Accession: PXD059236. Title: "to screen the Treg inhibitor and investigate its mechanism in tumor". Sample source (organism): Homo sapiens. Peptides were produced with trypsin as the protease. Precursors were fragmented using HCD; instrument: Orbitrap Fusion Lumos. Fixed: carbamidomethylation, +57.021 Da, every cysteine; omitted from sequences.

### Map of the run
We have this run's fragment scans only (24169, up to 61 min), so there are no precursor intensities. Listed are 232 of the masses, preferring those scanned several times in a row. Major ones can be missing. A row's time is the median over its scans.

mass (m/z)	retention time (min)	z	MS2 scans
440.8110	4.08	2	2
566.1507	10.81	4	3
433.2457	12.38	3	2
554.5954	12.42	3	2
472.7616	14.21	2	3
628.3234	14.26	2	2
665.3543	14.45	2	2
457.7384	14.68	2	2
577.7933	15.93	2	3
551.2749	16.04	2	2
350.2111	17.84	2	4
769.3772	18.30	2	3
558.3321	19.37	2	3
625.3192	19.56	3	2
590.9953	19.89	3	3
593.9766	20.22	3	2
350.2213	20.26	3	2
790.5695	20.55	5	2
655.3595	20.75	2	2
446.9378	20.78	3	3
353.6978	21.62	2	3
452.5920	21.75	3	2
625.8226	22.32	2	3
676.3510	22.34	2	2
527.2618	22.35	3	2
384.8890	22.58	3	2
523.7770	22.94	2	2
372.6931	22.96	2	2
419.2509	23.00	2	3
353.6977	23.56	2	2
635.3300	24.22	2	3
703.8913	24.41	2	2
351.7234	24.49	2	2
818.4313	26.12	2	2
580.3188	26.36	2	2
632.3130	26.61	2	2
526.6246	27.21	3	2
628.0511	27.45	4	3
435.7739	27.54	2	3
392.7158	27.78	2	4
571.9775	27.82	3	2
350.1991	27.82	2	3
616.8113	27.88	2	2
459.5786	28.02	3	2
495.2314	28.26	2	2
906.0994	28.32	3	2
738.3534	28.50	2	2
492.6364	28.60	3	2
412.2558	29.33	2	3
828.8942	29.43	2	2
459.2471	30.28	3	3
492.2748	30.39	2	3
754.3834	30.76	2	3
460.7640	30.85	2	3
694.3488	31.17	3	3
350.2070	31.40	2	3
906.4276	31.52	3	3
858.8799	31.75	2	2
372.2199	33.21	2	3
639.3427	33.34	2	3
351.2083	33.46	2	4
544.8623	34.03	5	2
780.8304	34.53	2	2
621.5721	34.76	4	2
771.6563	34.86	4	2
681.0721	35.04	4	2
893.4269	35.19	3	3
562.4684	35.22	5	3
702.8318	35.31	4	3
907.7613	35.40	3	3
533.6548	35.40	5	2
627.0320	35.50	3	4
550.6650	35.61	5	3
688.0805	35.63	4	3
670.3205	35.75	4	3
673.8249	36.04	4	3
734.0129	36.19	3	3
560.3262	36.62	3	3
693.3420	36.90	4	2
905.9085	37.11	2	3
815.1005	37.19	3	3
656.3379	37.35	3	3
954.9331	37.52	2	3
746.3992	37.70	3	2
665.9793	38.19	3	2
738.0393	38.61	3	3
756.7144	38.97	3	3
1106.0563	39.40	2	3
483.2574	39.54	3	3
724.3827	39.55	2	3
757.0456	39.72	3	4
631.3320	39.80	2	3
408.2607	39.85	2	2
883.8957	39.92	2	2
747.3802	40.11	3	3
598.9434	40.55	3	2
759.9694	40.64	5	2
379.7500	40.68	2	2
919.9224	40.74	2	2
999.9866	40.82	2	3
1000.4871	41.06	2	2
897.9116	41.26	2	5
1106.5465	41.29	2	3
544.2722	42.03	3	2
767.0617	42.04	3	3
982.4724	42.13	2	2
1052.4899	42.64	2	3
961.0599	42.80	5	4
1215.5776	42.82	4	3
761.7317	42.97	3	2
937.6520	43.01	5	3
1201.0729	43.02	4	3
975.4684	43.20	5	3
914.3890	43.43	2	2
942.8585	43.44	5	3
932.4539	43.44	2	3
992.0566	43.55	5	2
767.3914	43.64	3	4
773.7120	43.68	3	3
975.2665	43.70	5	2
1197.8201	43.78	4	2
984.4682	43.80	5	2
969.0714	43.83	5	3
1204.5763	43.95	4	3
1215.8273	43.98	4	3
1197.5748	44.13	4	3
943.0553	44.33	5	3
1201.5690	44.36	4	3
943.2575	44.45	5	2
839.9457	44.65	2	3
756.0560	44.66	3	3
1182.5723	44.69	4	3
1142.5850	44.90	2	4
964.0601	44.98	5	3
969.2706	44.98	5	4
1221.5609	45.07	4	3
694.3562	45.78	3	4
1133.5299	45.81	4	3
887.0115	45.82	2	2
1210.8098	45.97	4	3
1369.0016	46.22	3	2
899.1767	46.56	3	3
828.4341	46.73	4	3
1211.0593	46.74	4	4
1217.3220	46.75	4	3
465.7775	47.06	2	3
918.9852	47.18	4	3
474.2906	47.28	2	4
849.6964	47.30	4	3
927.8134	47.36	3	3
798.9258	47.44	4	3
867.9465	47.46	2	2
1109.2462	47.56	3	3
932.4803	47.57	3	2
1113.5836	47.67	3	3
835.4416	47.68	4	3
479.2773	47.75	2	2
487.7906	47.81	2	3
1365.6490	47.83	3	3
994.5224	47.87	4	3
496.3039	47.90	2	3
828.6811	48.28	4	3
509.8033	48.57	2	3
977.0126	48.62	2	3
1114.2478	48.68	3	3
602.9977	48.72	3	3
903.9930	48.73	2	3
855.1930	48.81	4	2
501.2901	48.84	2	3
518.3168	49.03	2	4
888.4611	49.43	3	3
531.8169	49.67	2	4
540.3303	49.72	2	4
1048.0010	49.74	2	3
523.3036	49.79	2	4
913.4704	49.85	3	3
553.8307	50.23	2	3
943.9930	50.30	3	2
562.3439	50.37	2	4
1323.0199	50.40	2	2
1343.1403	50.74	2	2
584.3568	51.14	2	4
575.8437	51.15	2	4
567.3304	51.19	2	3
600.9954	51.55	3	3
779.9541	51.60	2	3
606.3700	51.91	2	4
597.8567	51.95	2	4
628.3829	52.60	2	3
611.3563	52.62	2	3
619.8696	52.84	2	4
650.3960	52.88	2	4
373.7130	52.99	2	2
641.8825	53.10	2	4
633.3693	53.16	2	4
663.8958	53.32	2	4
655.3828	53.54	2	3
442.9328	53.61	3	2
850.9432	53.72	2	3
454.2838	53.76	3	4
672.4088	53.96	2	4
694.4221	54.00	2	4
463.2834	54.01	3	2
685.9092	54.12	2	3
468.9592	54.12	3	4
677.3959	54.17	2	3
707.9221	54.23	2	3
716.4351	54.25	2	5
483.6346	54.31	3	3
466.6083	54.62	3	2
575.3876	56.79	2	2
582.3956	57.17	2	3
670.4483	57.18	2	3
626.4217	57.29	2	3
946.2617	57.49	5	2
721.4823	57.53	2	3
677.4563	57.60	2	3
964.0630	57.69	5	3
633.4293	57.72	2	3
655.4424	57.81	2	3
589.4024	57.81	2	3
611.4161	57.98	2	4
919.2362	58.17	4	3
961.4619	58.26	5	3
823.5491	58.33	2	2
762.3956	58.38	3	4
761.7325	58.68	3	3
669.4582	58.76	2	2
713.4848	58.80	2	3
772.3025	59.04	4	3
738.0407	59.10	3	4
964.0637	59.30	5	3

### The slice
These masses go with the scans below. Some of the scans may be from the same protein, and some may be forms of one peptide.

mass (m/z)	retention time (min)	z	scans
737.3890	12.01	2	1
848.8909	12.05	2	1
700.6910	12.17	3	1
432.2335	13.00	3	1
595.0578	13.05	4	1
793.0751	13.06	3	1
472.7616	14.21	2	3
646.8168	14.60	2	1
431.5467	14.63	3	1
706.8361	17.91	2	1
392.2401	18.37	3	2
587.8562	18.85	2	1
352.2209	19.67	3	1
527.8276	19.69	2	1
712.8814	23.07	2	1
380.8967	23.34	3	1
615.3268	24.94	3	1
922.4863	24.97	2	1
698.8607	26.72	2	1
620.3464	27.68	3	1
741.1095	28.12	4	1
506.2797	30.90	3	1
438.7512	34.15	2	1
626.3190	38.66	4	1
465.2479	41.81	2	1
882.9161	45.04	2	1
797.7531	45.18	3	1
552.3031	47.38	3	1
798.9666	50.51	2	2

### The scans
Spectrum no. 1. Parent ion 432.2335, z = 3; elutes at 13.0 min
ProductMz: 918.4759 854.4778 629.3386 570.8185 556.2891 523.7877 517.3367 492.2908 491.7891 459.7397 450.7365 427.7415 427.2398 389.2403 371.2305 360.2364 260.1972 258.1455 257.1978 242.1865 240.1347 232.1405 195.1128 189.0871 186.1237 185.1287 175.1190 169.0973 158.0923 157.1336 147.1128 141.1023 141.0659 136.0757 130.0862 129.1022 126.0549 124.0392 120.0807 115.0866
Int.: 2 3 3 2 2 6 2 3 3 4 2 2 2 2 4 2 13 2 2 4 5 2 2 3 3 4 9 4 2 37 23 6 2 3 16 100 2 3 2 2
Likeliest peptide: ALKGM(ox)NM(ox)KEIK, 99%
Fragment annotation: {"y1 +K": 147.1128, "y2 +I": 260.1972, "y3 +E": 389.2403, "y4 +K": 517.3367, "b2 +AL": 185.1287, "y1-H2O": 129.1022, "y1-NH3": 130.0862, "y2-H2O": 242.1865, "y3-H2O": 371.2305, "y8-CH4SO": 918.4759, "a2": 157.1336}

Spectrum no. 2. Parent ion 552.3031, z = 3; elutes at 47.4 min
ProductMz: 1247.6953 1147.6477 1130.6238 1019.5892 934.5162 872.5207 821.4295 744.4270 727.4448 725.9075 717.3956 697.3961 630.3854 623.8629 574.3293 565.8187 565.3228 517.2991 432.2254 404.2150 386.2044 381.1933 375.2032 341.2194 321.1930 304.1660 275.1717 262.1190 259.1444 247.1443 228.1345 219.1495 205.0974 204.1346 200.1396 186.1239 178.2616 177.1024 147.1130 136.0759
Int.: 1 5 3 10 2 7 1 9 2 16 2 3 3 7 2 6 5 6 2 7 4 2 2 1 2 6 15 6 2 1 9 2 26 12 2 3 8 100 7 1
Likeliest peptide: GFGFVQFKNLLEAGK, 99%
Fragment annotation: {"y1 +K": 147.1130, "y2 +G": 204.1346, "y3 +A": 275.1717, "y4 +E": 404.2150, "y5 +L": 517.2991, "y6 +L": 630.3854, "y7 +N": 744.4270, "y8 +K": 872.5207, "y9 +F": 1019.5892, "y10 +Q": 1147.6477, "y10^2": 574.3293, "y11^2 +V": 623.8629, "y12^2 +F": 697.3961, "y13^2 +G": 725.9075, "b2 +GF": 205.0974, "b3 +G": 262.1190, "y2-H2O": 186.1239, "y4-H2O": 386.2044, "y10-NH3": 1130.6238, "y10-H2O^2": 565.3228, "y10-NH3^2": 565.8187, "a2": 177.1024, "int(VQ-CO)": 200.1396, "int(FV-CO)": 219.1495, "int(VQ)": 228.1345, "int(FV)": 247.1443, "int(GFV)": 304.1660, "int(NLL)": 341.2194, "int(FVQ)": 375.2032, "int(GFVQ)": 432.2254}

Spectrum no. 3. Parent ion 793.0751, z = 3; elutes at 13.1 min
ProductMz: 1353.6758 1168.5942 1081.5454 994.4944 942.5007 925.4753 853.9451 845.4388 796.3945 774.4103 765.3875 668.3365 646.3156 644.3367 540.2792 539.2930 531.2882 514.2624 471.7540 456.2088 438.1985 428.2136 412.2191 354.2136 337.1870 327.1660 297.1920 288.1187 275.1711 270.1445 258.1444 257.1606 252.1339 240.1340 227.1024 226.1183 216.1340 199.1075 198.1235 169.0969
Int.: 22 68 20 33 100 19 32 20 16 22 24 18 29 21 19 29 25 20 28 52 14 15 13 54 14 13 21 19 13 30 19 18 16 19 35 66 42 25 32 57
Likeliest peptide: SKPATGEPQKGQPEPAKDQQQK, 99%
Fragment annotation: {"y2 +QK": 275.1711, "y4 +QQ": 531.2882, "y5 +D": 646.3156, "y6 +K": 774.4103, "y8 +PA": 942.5007, "y8^2": 471.7540, "y10 +PE": 1168.5942, "y12 +GQ": 1353.6758, "y15^2 +PQK": 853.9451, "b2 +SK": 216.1340, "y2-H2O": 257.1606, "y2-NH3": 258.1444, "y4-NH3": 514.2624, "y8-NH3": 925.4753, "y12-H2O^2": 668.3365, "b2-H2O": 198.1235, "b2-NH3": 199.1075, "b7-H2O^2": 327.1660, "int(PA)": 169.0969, "int(PQ)": 226.1183, "int(EP)": 227.1024, "int(PAT-H2O)": 252.1339, "int(PAT)": 270.1445, "int(TGE)": 288.1187, "int(KPA)": 297.1920, "int(PQK)": 354.2136, "int(PAKD)": 412.2191, "int(PATGE)": 456.2088, "int(PQKGQ)": 539.2930, "int(PAKDQ)": 540.2792}

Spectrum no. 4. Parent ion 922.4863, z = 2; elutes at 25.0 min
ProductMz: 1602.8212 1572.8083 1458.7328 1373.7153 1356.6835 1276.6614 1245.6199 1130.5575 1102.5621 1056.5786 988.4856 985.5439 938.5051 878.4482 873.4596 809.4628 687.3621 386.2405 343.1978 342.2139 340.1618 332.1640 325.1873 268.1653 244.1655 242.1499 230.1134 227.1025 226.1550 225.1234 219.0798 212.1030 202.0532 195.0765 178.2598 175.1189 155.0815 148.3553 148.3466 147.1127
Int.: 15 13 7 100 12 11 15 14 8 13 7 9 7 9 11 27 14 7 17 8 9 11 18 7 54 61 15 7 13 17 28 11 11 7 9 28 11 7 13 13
Likeliest peptide: IQTQPGYANTLRDAAPK, 99%
Fragment annotation: {"y1 +K": 147.1127, "y2 +P": 244.1655, "y4 +AA": 386.2405, "y9": 985.5439, "y10 +A": 1056.5786, "y12 +GY": 1276.6614, "y13 +P": 1373.7153, "y13^2": 687.3621, "y15 +TQ": 1602.8212, "b2 +IQ": 242.1499, "b3 +T": 343.1978, "b13": 1458.7328, "y2-H2O": 226.1550, "y13-NH3": 1356.6835, "b2-NH3": 225.1234, "b3-H2O": 325.1873, "int(PG)": 155.0815, "int(QT-H2O)": 212.1030, "int(QT)": 230.1134}

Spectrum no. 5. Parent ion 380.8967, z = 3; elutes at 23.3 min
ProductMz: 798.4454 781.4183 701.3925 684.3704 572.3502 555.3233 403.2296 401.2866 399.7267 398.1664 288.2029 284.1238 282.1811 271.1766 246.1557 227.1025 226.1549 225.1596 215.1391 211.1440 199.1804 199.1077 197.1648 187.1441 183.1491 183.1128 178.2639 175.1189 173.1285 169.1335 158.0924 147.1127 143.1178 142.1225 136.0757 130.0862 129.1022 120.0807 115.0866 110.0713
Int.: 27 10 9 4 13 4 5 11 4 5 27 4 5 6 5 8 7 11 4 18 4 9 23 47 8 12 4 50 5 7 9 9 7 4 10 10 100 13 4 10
Likeliest peptide: TLKPEGNILR, 99%
Fragment annotation: {"y1 +R": 175.1189, "y2 +L": 288.2029, "y3 +I": 401.2866, "y5 +GN": 572.3502, "y6 +E": 701.3925, "y7 +P": 798.4454, "y7^2": 399.7267, "b2 +TL": 215.1391, "y1-NH3": 158.0924, "y2-NH3": 271.1766, "y5-NH3": 555.3233, "y6-NH3": 684.3704, "y7-NH3": 781.4183, "a2": 187.1441, "int(PE-CO)": 199.1077, "int(KP)": 226.1549, "int(PE)": 227.1025, "int(PEG)": 284.1238, "int(PEGN)": 398.1664}

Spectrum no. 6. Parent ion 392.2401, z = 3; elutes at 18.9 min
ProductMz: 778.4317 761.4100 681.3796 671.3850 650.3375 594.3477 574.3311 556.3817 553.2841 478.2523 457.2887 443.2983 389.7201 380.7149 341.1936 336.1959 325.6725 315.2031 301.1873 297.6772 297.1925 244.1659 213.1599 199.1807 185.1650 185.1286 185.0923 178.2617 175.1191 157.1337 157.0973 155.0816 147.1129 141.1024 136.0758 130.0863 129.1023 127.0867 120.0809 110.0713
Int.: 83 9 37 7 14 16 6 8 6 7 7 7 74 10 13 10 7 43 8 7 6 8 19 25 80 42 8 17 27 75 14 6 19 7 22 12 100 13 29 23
Likeliest peptide: VLALPSHRGPK, 99%
Fragment annotation: {"y1 +K": 147.1129, "y2 +P": 244.1659, "y3 +G": 301.1873, "y4 +R": 457.2887, "y5 +H": 594.3477, "y5^2": 297.6772, "y6 +S": 681.3796, "y6^2": 341.1936, "y7 +P": 778.4317, "y7^2": 389.7201, "b2 +VL": 213.1599, "y1-H2O": 129.1023, "y1-NH3": 130.0863, "y7-NH3": 761.4100, "y7-H2O^2": 380.7149, "a2": 185.1650, "int(GP-CO)": 127.0867, "int(GP)": 155.0816, "int(PS-CO)": 157.0973, "int(LA-CO)": 157.1337, "int(PS)": 185.0923, "int(LA)": 185.1286, "int(PSHR)": 478.2523, "H immonium": 110.0713}

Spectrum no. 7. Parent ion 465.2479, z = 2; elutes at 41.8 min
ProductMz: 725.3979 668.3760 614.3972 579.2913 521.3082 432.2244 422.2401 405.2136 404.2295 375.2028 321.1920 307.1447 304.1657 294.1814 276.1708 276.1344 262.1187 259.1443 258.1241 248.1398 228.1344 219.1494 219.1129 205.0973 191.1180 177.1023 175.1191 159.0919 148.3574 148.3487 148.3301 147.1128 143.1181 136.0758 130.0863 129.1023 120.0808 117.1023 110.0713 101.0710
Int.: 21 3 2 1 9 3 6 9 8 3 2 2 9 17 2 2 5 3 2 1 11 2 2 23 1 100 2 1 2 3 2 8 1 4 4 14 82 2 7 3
Relative to scan 2, this peptide measures about 725.41 Da lighter. Shared peaks include that scan's b2, b3 and y1. Shifted by that mass: scan 2's y9 to 294.1814 (y2 here), y10 to 422.2401 (y3 here).
Likeliest peptide: GFGFVQFK, 99%
Fragment annotation: {"y1 +K": 147.1128, "y2 +F": 294.1814, "y3 +Q": 422.2401, "y4 +V": 521.3082, "y5 +F": 668.3760, "y6 +G": 725.3979, "b2 +GF": 205.0973, "b3 +G": 262.1187, "y1-H2O": 129.1023, "y1-NH3": 130.0863, "y2-H2O": 276.1708, "y3-H2O": 404.2295, "y3-NH3": 405.2136, "a2": 177.1023, "int(VQ)": 228.1344, "int(QF-CO)": 248.1398, "int(QF)": 276.1344, "int(GFV)": 304.1657, "int(FVQ)": 375.2028, "int(GFVQ)": 432.2244, "Q immonium": 101.0710, "F immonium": 120.0808}

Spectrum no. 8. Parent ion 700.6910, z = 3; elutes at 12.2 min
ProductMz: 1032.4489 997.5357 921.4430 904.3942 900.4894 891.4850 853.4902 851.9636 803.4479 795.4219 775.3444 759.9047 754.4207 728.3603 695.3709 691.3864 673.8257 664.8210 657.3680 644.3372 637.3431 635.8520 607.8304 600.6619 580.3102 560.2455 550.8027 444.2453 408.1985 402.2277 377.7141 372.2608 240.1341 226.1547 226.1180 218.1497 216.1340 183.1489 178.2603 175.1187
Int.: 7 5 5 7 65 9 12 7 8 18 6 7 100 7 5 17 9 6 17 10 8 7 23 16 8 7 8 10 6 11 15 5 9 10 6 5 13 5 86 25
Likeliest peptide: AAQHHTEEQSKVPPEQKR, 99%
Fragment annotation: {"y1 +R": 175.1187, "y5": 657.3680, "y6 +P": 754.4207, "y6^2": 377.7141, "y7 +V": 853.4902, "b4": 408.1985, "b7 +HTE": 775.3444, "b8 +E": 904.3942, "b9 +Q": 1032.4489, "b10^2 +S": 560.2455, "b12^2 +KV": 673.8257, "b12-H2O^2": 664.8210, "int(PPEQK)": 580.3102}

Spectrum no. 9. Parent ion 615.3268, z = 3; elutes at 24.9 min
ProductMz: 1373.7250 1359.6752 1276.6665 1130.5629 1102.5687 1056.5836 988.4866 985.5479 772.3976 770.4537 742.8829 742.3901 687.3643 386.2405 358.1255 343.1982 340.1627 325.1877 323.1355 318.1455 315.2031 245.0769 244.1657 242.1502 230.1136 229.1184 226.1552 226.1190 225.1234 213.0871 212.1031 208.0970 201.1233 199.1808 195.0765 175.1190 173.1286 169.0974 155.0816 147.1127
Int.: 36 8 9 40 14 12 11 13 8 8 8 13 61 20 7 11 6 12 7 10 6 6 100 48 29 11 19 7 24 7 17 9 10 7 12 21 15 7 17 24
Same neutral mass as scan 4, at another charge and at about the same time. Recurring here: that scan's y1, y2, y4, y9, y10, y12, y13 and y13^2.
Likeliest peptide: IQTQPGYANTLRDAAPK, 99%
Fragment annotation: {"y1 +K": 147.1127, "y2 +P": 244.1657, "y3 +A": 315.2031, "y4 +A": 386.2405, "y7 +LRD": 770.4537, "y9 +NT": 985.5479, "y10 +A": 1056.5836, "y12 +GY": 1276.6665, "y13 +P": 1373.7250, "y13^2": 687.3643, "b2 +IQ": 242.1502, "b3 +T": 343.1982, "y2-H2O": 226.1552, "y14-H2O^2": 742.3901, "y14-NH3^2": 742.8829, "b2-NH3": 225.1234, "b3-H2O": 325.1877, "int(PG)": 155.0816, "int(AP)": 169.0974, "int(QT-H2O)": 212.1031, "int(QP)": 226.1190, "int(QT)": 230.1136, "int(PGY)": 318.1455}

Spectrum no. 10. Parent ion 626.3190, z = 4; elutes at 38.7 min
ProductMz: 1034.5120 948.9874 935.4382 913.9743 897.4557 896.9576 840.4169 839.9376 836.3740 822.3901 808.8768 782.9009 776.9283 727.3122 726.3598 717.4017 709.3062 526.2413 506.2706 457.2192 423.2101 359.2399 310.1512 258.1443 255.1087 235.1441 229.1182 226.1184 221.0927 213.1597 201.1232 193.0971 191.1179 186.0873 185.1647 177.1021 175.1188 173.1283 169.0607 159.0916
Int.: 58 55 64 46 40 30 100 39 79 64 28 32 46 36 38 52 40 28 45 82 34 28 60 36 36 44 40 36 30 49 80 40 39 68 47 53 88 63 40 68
Likeliest peptide: GQSLGYAFAEFQEHEHALKALR, 60%
Fragment annotation: {"y1 +R": 175.1188, "y3 +AL": 359.2399, "y14^2": 839.9376, "y16^2 +AF": 948.9874, "b2 +GQ": 186.0873, "b2-NH3": 169.0607, "b3-H2O": 255.1087}

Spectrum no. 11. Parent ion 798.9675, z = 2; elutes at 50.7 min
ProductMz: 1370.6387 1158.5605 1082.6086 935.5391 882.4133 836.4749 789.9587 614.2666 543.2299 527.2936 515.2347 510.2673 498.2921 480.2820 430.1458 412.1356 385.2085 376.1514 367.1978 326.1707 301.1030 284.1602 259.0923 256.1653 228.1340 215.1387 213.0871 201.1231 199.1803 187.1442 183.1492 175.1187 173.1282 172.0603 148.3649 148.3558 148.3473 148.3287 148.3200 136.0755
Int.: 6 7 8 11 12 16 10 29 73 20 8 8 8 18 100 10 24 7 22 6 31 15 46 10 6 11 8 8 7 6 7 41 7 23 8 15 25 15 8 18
Likeliest peptide: (ac)-AGLTLFVGRLPPSAR, 90%
Fragment annotation: {"y1 +R": 175.1187, "y5": 527.2936, "b3 +(ac)-AGL": 284.1602, "b4 +T": 385.2085, "b5 +L": 498.2921, "y5-NH3": 510.2673, "y8-NH3": 836.4749, "y9-NH3": 935.5391, "y10-NH3": 1082.6086, "b4-H2O": 367.1978, "b5-H2O": 480.2820, "a3": 256.1653, "parent-H2O^2": 789.9587}

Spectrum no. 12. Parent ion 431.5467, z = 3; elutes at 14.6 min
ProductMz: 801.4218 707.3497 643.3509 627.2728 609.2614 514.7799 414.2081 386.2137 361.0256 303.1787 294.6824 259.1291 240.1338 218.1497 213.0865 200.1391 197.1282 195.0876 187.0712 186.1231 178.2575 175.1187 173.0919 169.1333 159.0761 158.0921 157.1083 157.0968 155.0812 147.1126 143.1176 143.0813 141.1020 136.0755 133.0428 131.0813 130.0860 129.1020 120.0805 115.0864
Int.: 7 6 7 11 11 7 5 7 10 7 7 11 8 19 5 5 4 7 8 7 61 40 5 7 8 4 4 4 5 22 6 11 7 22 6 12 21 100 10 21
Likeliest peptide: AAEGVSAADM(ox)AKR, 90%
Fragment annotation: {"y1 +R": 175.1187, "y6": 707.3497, "b2 +AA": 143.0813, "y1-H2O": 157.1083, "y1-NH3": 158.0921, "y6-CH4SO": 643.3509, "y8-CH4SO": 801.4218, "a2": 115.0864}

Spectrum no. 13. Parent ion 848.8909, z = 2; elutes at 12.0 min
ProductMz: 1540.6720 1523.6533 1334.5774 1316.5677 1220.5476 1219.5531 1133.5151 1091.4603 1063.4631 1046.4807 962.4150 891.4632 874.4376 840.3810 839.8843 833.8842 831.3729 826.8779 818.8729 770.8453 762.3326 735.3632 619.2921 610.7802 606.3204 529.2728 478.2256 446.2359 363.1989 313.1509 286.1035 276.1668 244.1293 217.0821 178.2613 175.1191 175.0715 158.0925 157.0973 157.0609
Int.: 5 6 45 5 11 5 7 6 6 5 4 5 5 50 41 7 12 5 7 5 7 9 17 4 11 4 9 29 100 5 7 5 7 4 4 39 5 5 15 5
Likeliest peptide: GVSSESSGDREKDSTR, 99%
Fragment annotation: {"y1 +R": 175.1191, "y2 +T": 276.1668, "y3 +S": 363.1989, "y4 +D": 478.2256, "y5 +K": 606.3204, "y6 +E": 735.3632, "y7 +R": 891.4632, "y11^2": 619.2921, "y14 +SSE": 1540.6720, "y14^2": 770.8453, "b2 +GV": 157.0973, "b3 +S": 244.1293, "b10": 962.4150, "b11 +E": 1091.4603, "b12 +K": 1219.5531, "b13 +D": 1334.5774, "y1-NH3": 158.0925, "y7-NH3": 874.4376, "y9-NH3": 1046.4807, "y10-NH3": 1133.5151, "y11-NH3": 1220.5476, "y11-NH3^2": 610.7802, "y14-NH3": 1523.6533, "y14-NH3^2": 762.3326, "b4-H2O": 313.1509, "b13-H2O": 1316.5677, "a11": 1063.4631, "parent-H2O^2": 839.8843, "parent-NH3^2": 840.3810, "int(SS-H2O)": 157.0609, "int(SS)": 175.0715, "int(SE)": 217.0821, "int(DREK)": 529.2728}

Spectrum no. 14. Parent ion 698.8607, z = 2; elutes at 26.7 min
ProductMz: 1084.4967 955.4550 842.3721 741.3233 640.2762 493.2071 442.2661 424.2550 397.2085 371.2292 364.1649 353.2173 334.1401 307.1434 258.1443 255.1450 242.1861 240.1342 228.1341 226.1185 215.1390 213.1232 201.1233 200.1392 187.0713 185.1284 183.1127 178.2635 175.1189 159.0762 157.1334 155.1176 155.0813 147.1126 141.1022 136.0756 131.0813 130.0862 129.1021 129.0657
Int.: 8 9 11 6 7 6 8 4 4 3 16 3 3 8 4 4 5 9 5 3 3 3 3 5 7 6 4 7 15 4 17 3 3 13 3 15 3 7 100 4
Likeliest peptide: ALKEITTFEGCK, 99%
Fragment annotation: {"y1 +K": 147.1126, "y2 +C": 307.1434, "y3 +G": 364.1649, "y4 +E": 493.2071, "y5 +F": 640.2762, "y6 +T": 741.3233, "y7 +T": 842.3721, "y8 +I": 955.4550, "y9 +E": 1084.4967, "b2 +AL": 185.1284, "b4 +KE": 442.2661, "y1-H2O": 129.1021, "y1-NH3": 130.0862, "b4-H2O": 424.2550, "a2": 157.1334, "int(FEG)": 334.1401, "int(LKE-H2O)": 353.2173, "int(LKE)": 371.2292}

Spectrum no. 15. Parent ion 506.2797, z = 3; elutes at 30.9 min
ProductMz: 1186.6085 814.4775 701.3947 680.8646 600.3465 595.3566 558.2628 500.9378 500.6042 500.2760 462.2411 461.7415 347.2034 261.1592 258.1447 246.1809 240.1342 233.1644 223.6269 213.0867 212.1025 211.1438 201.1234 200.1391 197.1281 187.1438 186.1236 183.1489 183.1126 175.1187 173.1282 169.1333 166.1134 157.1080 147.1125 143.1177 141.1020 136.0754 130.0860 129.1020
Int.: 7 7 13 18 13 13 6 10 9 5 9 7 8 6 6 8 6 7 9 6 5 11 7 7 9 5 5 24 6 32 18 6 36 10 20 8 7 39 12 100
Likeliest peptide: RPIVEFSLEDRR, 90%
Fragment annotation: {"y1 +R": 175.1187, "y2^2 +R": 166.1134, "y3^2 +D": 223.6269, "y7^2": 461.7415, "y11^2": 680.8646, "b5": 595.3566, "b10": 1186.6085, "y1-H2O": 157.1080, "y4-NH3": 558.2628, "parent-H2O^3": 500.2760, "parent-NH3^3": 500.6042, "parent-NH3^3 isotope": 500.9378}

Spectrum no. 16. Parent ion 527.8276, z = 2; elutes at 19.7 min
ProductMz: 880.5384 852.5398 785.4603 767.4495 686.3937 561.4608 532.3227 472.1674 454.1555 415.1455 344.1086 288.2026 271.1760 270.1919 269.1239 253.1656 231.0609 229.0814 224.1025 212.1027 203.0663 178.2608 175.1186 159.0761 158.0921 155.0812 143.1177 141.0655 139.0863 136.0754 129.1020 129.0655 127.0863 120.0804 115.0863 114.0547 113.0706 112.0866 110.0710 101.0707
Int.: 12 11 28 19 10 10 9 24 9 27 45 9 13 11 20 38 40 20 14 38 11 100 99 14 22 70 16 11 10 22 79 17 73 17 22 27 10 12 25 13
Likeliest peptide: LRVQQAALR, 99%
Fragment annotation: {"y1 +R": 175.1186, "y2 +L": 288.2026, "y6": 686.3937, "y7 +V": 785.4603, "b2 +LR": 270.1919, "b7": 767.4495, "b8 +L": 880.5384, "y1-NH3": 158.0921, "y2-NH3": 271.1760, "b2-NH3": 253.1656, "a8": 852.5398, "Q immonium": 101.0707, "R-NH3 immonium": 112.0866}

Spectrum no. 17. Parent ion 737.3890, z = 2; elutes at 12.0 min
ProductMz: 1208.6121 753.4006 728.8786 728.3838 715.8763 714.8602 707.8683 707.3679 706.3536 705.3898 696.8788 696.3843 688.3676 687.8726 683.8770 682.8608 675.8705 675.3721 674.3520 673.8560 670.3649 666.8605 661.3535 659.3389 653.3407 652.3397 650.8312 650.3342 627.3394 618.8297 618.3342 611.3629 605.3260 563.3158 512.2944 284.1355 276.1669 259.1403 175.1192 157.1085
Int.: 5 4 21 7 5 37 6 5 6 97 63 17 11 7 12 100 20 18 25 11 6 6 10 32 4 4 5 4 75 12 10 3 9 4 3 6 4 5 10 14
Likeliest peptide: RPAQSVNR(me2)GGM(ox)TR, 35%
Fragment annotation: {"y1 +R": 175.1192, "y2 +T": 276.1669, "y12^2": 659.3389, "b7": 753.4006, "b12^2": 650.3342, "y1-H2O": 157.1085, "y2-NH3": 259.1403, "y12-CH4SO^2": 627.3394, "y12-NH3^2": 650.8312, "parent-CH4SO^2": 705.3898, "parent-H2O^2": 728.3838, "parent-NH3^2": 728.8786}

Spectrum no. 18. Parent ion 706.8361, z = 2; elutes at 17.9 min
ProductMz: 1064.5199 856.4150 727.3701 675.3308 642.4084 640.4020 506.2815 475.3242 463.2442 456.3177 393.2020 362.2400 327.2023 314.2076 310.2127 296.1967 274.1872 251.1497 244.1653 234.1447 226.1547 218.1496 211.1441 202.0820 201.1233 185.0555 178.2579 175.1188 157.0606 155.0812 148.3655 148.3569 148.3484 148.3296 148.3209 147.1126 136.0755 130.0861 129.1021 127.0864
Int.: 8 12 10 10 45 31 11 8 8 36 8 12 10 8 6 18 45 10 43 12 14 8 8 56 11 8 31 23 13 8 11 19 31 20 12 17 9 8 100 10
Likeliest peptide: SNFSNSADDIKSK, 99%
Fragment annotation: {"y1 +K": 147.1126, "y2 +S": 234.1447, "y3 +K": 362.2400, "y4 +I": 475.3242, "y10": 1064.5199, "b2 +SN": 202.0820, "y1-H2O": 129.1021, "y1-NH3": 130.0861, "b2-NH3": 185.0555}

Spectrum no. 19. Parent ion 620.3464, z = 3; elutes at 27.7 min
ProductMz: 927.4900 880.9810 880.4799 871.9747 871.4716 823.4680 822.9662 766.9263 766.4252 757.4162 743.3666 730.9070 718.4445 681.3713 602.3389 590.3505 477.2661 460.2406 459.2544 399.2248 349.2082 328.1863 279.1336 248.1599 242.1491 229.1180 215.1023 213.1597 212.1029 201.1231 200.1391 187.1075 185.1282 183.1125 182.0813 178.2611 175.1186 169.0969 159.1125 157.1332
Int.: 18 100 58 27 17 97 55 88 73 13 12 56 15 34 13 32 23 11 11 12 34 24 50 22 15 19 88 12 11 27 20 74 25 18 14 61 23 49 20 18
Likeliest peptide: VDLAVTRDEAAKLQTTK, 99%
Fragment annotation: {"y2 +TK": 248.1599, "y3 +T": 349.2082, "y4 +Q": 477.2661, "y5 +L": 590.3505, "y6 +K": 718.4445, "y12^2": 681.3713, "y13^2 +V": 730.9070, "y14^2 +A": 766.4252, "y15^2 +L": 822.9662, "y16^2 +D": 880.4799, "b2 +VD": 215.1023, "b3 +L": 328.1863, "b4 +A": 399.2248, "y4-H2O": 459.2544, "y4-NH3": 460.2406, "y14-H2O^2": 757.4162, "y16-H2O^2": 871.4716, "y16-NH3^2": 871.9747, "a2": 187.1075, "int(LA-CO)": 157.1332, "int(VT-H2O)": 183.1125, "int(LA)": 185.1282, "int(AK)": 200.1391, "int(VT)": 201.1231, "int(DL)": 229.1180, "int(LQ)": 242.1491, "y14^2 isotope": 766.9263, "y15^2 isotope": 823.4680, "y16^2 isotope": 880.9810}

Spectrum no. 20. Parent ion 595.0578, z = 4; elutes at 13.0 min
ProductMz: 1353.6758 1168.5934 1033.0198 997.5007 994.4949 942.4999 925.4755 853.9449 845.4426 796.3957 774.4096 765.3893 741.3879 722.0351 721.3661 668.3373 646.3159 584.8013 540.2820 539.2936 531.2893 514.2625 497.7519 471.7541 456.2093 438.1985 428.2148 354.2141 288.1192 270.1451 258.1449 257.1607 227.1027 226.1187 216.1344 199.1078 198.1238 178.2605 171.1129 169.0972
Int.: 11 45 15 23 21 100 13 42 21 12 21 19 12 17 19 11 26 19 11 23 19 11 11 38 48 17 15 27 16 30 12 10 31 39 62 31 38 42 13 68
Same neutral mass as scan 3, at another charge and at about the same time. Shared peaks include scan 3's y4, y5, y6, y8, y8^2, y10, y12 and y15^2.
Likeliest peptide: SKPATGEPQKGQPEPAKDQQQK, 99%
Fragment annotation: {"y4": 531.2893, "y5 +D": 646.3159, "y6 +K": 774.4096, "y7 +A": 845.4426, "y8 +P": 942.4999, "y8^2": 471.7541, "y10 +PE": 1168.5934, "y10^2": 584.8013, "y12 +GQ": 1353.6758, "y13^2 +K": 741.3879, "y15^2 +PQ": 853.9449, "y18^2 +TGE": 997.5007, "y19^2 +A": 1033.0198, "y20^3 +P": 721.3661, "b2 +SK": 216.1344, "y2-H2O": 257.1607, "y2-NH3": 258.1449, "y4-NH3": 514.2625, "y8-NH3": 925.4755, "y12-H2O^2": 668.3373, "b2-H2O": 198.1238, "b2-NH3": 199.1078, "int(PA)": 169.0972, "int(PQ)": 226.1187, "int(EP)": 227.1027, "int(PAT)": 270.1451, "int(TGE)": 288.1192, "int(PQK)": 354.2141, "int(PATGE)": 456.2093, "int(PQKGQ)": 539.2936}

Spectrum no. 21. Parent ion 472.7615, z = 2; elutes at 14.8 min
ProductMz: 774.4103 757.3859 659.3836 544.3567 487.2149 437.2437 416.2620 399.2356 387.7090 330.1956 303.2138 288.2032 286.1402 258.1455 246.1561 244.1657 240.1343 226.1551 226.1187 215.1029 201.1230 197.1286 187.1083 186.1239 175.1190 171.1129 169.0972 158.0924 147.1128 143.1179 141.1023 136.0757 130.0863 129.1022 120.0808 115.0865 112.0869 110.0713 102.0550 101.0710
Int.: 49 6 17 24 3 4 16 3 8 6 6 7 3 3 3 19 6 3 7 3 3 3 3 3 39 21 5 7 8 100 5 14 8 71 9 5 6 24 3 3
Likeliest peptide: AVDDKQLR, 99%
Fragment annotation: {"y1 +R": 175.1190, "y2 +L": 288.2032, "y3 +Q": 416.2620, "y4 +K": 544.3567, "y5 +D": 659.3836, "y5^2": 330.1956, "y6 +D": 774.4103, "y6^2": 387.7090, "y7^2 +V": 437.2437, "b2 +AV": 171.1129, "b3 +D": 286.1402, "y1-NH3": 158.0924, "y3-NH3": 399.2356, "y6-NH3": 757.3859, "a2": 143.1179, "a3": 258.1455, "int(VD-CO)": 187.1083, "int(VD)": 215.1029, "int(DDKQ)": 487.2149, "Q immonium": 101.0710, "R-NH3 immonium": 112.0869}

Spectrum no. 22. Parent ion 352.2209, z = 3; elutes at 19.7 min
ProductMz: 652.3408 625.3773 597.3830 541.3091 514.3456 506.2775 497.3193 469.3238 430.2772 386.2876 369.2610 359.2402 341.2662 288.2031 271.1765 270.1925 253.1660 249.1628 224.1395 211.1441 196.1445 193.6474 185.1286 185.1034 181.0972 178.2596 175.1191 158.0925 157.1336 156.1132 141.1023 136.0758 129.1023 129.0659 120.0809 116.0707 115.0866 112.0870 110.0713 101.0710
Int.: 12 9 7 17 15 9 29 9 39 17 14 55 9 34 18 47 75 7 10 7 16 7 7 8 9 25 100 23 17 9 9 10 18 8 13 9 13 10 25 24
The same neutral mass as scan 16, at another charge and at about the same time. The peaks in common include scan 16's b2, y1 and y2.
Likeliest peptide: LRVQQAALR, 99%
Fragment annotation: {"y1 +R": 175.1191, "y2 +L": 288.2031, "y3 +A": 359.2402, "y4 +A": 430.2772, "b2 +LR": 270.1925, "b3 +V": 369.2610, "b4 +Q": 497.3193, "b4^2": 249.1628, "b5 +Q": 625.3773, "y1-NH3": 158.0925, "y2-NH3": 271.1765, "y5-NH3": 541.3091, "b2-NH3": 253.1660, "a3": 341.2662, "a4": 469.3238, "a5": 597.3830, "int(AL-CO)": 157.1336, "int(AL)": 185.1286, "Q immonium": 101.0710, "R-NH3 immonium": 112.0870}

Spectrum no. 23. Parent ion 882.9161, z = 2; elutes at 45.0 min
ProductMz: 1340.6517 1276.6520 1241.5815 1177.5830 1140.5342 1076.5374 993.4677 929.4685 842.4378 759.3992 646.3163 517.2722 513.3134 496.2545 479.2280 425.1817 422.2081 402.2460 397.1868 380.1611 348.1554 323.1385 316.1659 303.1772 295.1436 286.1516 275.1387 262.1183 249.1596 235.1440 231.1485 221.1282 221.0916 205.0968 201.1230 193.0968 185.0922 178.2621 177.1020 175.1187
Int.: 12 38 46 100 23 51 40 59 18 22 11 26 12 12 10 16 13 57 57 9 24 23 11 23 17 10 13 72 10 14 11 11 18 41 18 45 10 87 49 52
Likeliest peptide: GFGYVTFSM(ox)LEDVQR, 99%
Fragment annotation: {"y1 +R": 175.1187, "y2 +Q": 303.1772, "y3 +V": 402.2460, "y4 +D": 517.2722, "y5 +E": 646.3163, "y6 +L": 759.3992, "y8 +SM(ox)": 993.4677, "y9 +F": 1140.5342, "y10 +T": 1241.5815, "y11 +V": 1340.6517, "b2 +GF": 205.0968, "b3 +G": 262.1183, "b4 +Y": 425.1817, "y2-NH3": 286.1516, "y7-CH4SO": 842.4378, "y8-CH4SO": 929.4685, "y9-CH4SO": 1076.5374, "y10-CH4SO": 1177.5830, "y11-CH4SO": 1276.6520, "a2": 177.1020, "a4": 397.1868, "int(GY-CO)": 193.0968, "int(VT)": 201.1230, "int(GY)": 221.0916, "int(SM(ox)L)": 348.1554}

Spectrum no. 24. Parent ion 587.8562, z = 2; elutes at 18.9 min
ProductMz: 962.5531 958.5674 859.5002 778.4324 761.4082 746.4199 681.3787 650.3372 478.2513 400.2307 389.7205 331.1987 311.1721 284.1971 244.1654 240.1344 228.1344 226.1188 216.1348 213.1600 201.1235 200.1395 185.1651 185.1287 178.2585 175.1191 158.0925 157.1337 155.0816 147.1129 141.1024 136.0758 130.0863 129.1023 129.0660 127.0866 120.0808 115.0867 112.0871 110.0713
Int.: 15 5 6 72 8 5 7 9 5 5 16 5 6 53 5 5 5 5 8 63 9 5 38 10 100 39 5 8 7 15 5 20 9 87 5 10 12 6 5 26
Same neutral mass as scan 6, in a different charge state and at about the same time. Recurring here: scan 6's b2, y1, y2, y6, y7 and y7^2.
Likeliest peptide: VLALPSHRGPK, 99%
Fragment annotation: {"y1 +K": 147.1129, "y2 +P": 244.1654, "y6": 681.3787, "y7 +P": 778.4324, "y7^2": 389.7205, "y9 +AL": 962.5531, "b2 +VL": 213.1600, "b3 +A": 284.1971, "y1-H2O": 129.1023, "y1-NH3": 130.0863, "y7-NH3": 761.4082, "a2": 185.1651, "int(GP-CO)": 127.0866, "int(GP)": 155.0816, "int(LA-CO)": 157.1337, "int(LA)": 185.1287, "int(PSHR)": 478.2513, "H immonium": 110.0713, "R-NH3 immonium": 112.0871}

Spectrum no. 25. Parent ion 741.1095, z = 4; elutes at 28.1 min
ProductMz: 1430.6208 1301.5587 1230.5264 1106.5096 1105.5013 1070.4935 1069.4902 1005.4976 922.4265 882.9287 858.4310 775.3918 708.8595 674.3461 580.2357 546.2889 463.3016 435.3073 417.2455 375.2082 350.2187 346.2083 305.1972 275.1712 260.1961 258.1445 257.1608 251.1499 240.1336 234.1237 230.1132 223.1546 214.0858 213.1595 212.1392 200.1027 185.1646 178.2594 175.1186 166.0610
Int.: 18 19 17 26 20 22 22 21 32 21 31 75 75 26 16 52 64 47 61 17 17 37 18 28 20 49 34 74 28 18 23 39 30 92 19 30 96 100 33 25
Likeliest peptide: IVLHPDTEHSKGCAFAQFM(ox)TQEAAQK via the M+1 peak, 90%
Fragment annotation: {"y2 +QK": 275.1712, "y3 +A": 346.2083, "y4 +A": 417.2455, "y5 +E": 546.2889, "y6 +Q": 674.3461, "y7 +T": 775.3918, "y8 +M(ox)": 922.4265, "y9 +F": 1069.4902, "b2 +IV": 213.1595, "b4 +LH": 463.3016, "y2-H2O": 257.1608, "y2-NH3": 258.1445, "y8-CH4SO": 858.4310, "y9-CH4SO": 1005.4976, "a2": 185.1646, "a4": 435.3073, "int(AQ)": 200.1027, "int(LH-CO)": 223.1546, "int(TQ)": 230.1132, "int(LH)": 251.1499, "int(VLH)": 350.2187, "int(PDTEH)": 580.2357, "y9 isotope": 1070.4935}

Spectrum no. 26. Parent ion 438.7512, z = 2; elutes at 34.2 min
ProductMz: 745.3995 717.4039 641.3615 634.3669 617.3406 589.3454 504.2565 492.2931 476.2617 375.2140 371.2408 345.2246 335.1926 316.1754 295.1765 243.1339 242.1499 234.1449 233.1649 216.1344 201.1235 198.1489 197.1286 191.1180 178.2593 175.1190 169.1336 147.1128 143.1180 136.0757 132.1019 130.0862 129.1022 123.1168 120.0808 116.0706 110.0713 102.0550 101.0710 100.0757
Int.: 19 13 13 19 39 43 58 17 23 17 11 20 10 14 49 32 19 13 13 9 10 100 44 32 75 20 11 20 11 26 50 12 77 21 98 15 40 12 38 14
Likeliest peptide: AFREIQL, 95%
Fragment annotation: {"y1 +L": 132.1019, "b3 +AFR": 375.2140, "b4 +E": 504.2565, "b5 +I": 617.3406, "b6 +Q": 745.3995, "y2-H2O": 242.1499, "y2-NH3": 243.1339, "y5-NH3": 641.3615, "a2": 191.1180, "a4": 476.2617, "a5": 589.3454, "a6": 717.4039, "Q immonium": 101.0710, "E immonium": 102.0550, "F immonium": 120.0808}

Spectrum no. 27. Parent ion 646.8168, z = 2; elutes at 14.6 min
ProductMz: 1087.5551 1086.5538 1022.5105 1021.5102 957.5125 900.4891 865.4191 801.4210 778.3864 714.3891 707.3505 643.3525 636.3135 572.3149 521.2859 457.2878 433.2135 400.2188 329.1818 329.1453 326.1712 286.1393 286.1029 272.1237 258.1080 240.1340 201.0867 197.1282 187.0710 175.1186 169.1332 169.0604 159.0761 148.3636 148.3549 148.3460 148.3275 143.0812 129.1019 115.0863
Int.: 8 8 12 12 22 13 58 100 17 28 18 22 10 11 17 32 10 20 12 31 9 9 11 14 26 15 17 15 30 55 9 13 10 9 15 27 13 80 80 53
Same neutral mass as scan 12, at another charge and at about the same time. Recurring here: scan 12's b2, y1 and y6.
Likeliest peptide: AAEGVSAADM(ox)AKR, 99%
Fragment annotation: {"y1 +R": 175.1186, "y4 +M(ox)AK": 521.2859, "y5 +D": 636.3135, "y6 +A": 707.3505, "y7 +A": 778.3864, "y8 +S": 865.4191, "y8^2": 433.2135, "y10 +GV": 1021.5102, "b2 +AA": 143.0812, "b3 +E": 272.1237, "b4 +G": 329.1453, "y4-CH4SO": 457.2878, "y5-CH4SO": 572.3149, "y6-CH4SO": 643.3525, "y7-CH4SO": 714.3891, "y8-CH4SO": 801.4210, "y9-CH4SO": 900.4891, "y10-CH4SO": 957.5125, "y11-CH4SO": 1086.5538, "a2": 115.0863, "int(AEG)": 258.1080, "int(EGV)": 286.1393, "int(VSAA)": 329.1818, "y10 isotope": 1022.5105, "y11-CH4SO isotope": 1087.5551}

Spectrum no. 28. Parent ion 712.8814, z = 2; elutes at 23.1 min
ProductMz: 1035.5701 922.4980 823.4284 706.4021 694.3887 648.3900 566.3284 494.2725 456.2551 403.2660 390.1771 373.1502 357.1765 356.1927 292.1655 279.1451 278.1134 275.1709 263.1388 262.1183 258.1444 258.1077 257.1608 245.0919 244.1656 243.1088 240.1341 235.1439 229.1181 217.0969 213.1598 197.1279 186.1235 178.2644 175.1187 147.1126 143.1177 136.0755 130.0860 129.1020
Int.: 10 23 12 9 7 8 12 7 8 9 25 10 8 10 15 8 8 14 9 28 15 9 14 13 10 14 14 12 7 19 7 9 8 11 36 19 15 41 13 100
Likeliest peptide: FNQLVEQYKQK, 99%
Fragment annotation: {"y1 +K": 147.1126, "y2 +Q": 275.1709, "y3 +K": 403.2660, "y4 +Y": 566.3284, "y5 +Q": 694.3887, "y6 +E": 823.4284, "y7 +V": 922.4980, "b2 +FN": 262.1183, "b3 +Q": 390.1771, "y1-H2O": 129.1020, "y1-NH3": 130.0860, "y2-H2O": 257.1608, "y2-NH3": 258.1444, "b2-NH3": 245.0919, "b3-NH3": 373.1502, "int(LV)": 213.1598, "int(VE)": 229.1181, "int(NQ)": 243.1088, "int(EQ)": 258.1077, "int(YK)": 292.1655, "int(NQL)": 356.1927, "int(VEQ)": 357.1765, "Y immonium": 136.0755}

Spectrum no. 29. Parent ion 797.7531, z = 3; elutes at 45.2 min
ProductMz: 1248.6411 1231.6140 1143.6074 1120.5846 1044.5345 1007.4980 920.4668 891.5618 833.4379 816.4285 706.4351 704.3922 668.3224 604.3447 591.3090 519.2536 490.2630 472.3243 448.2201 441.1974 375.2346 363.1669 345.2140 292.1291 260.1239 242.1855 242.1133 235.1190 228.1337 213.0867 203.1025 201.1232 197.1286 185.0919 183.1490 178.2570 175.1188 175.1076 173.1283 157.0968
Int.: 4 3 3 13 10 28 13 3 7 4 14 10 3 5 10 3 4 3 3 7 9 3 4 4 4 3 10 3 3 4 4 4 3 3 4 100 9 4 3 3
Likeliest peptide: LKYQAPDIDVQLSSELTDSLR, 99%
Fragment annotation: {"y1 +R": 175.1188, "y3 +SL": 375.2346, "y4 +D": 490.2630, "y5 +T": 591.3090, "y6 +L": 704.3922, "y7 +E": 833.4379, "y8 +S": 920.4668, "y9 +S": 1007.4980, "y10 +L": 1120.5846, "y11 +Q": 1248.6411, "b2 +LK": 242.1855, "b5 +YQA": 604.3447, "b7 +PD": 816.4285, "b9 +ID": 1044.5345, "b10 +V": 1143.6074, "y11-NH3": 1231.6140, "int(LS-CO)": 173.1283, "int(PD-CO)": 185.0919, "int(LS)": 201.1232, "int(PD)": 213.0867, "int(VQ)": 228.1337, "int(YQ)": 292.1291, "int(YQA)": 363.1669, "int(PDID)": 441.1974, "int(PDIDVQ)": 668.3224}

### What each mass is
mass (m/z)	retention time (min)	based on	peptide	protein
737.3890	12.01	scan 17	RPAQSVNR(me2)GGM(ox)TR (only a guess)	ALYREF, if the peptide is right
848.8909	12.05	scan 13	GVSSESSGDREKDSTR	SF3B2
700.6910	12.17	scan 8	AAQHHTEEQSKVPPEQKR	RBM28
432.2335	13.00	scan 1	ALKGM(ox)NM(ox)KEIK	RBM28
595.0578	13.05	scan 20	SKPATGEPQKGQPEPAKDQQQK	RBM28
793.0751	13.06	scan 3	SKPATGEPQKGQPEPAKDQQQK	RBM28
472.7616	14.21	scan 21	AVDDKQLR	RBM28
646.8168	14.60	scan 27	AAEGVSAADM(ox)AKR	RBM28
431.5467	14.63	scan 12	AAEGVSAADM(ox)AKR	RBM28
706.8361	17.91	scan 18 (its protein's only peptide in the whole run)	SNFSNSADDIKSK	CBX5 (rests on one peptide)
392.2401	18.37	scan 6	VLALPSHRGPK	RBM28
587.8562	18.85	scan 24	VLALPSHRGPK	RBM28
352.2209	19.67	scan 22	LRVQQAALR	NOP53
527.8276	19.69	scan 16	LRVQQAALR	NOP53
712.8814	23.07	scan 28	FNQLVEQYKQK	RBM28
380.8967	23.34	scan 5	TLKPEGNILR	NOP53
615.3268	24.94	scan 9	IQTQPGYANTLRDAAPK	SLC25A3
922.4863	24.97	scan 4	IQTQPGYANTLRDAAPK	SLC25A3
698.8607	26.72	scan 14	ALKEITTFEGCK	RBM28
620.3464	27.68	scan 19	VDLAVTRDEAAKLQTTK	RBM28
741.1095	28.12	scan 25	IVLHPDTEHSKGCAFAQFM(ox)TQEAAQK via the M+1 peak	RBM28
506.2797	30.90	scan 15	RPIVEFSLEDRR	RBM28
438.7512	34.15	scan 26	AFREIQL	NOP53
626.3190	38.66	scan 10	GQSLGYAFAEFQEHEHALKALR (uncertain)	RBM28, if the peptide is right
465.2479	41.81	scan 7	GFGFVQFK	RBM28
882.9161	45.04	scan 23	GFGYVTFSM(ox)LEDVQR	RBM28
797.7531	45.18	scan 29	LKYQAPDIDVQLSSELTDSLR	NOP53
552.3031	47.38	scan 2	GFGFVQFKNLLEAGK	RBM28
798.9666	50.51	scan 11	(ac)-AGLTLFVGRLPPSAR	RBM28

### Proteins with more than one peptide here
- Scans 1, 2, 3, 6, 7, 8, 11, 12, 14, 15, 19, 20, 21, 23, 24, 25, 27 and 28: 15 peptides of RNA-binding protein 28 (RBM28, Q9NW13). These scans cover residues 2-16, 46-72, 155-180, 366-391, 414-430, 454-466, 497-504, 572-583, 601-640, 670-680 and 730-740 of its 759 residues. Scan 10 may belong here too.
- Scans 5, 16, 22, 26 and 29: 4 peptides of Ribosome biogenesis protein NOP53 (NOP53, Q9NZM5). These scans cover residues 351-359, 409-439 and 472-478 of its 478 residues.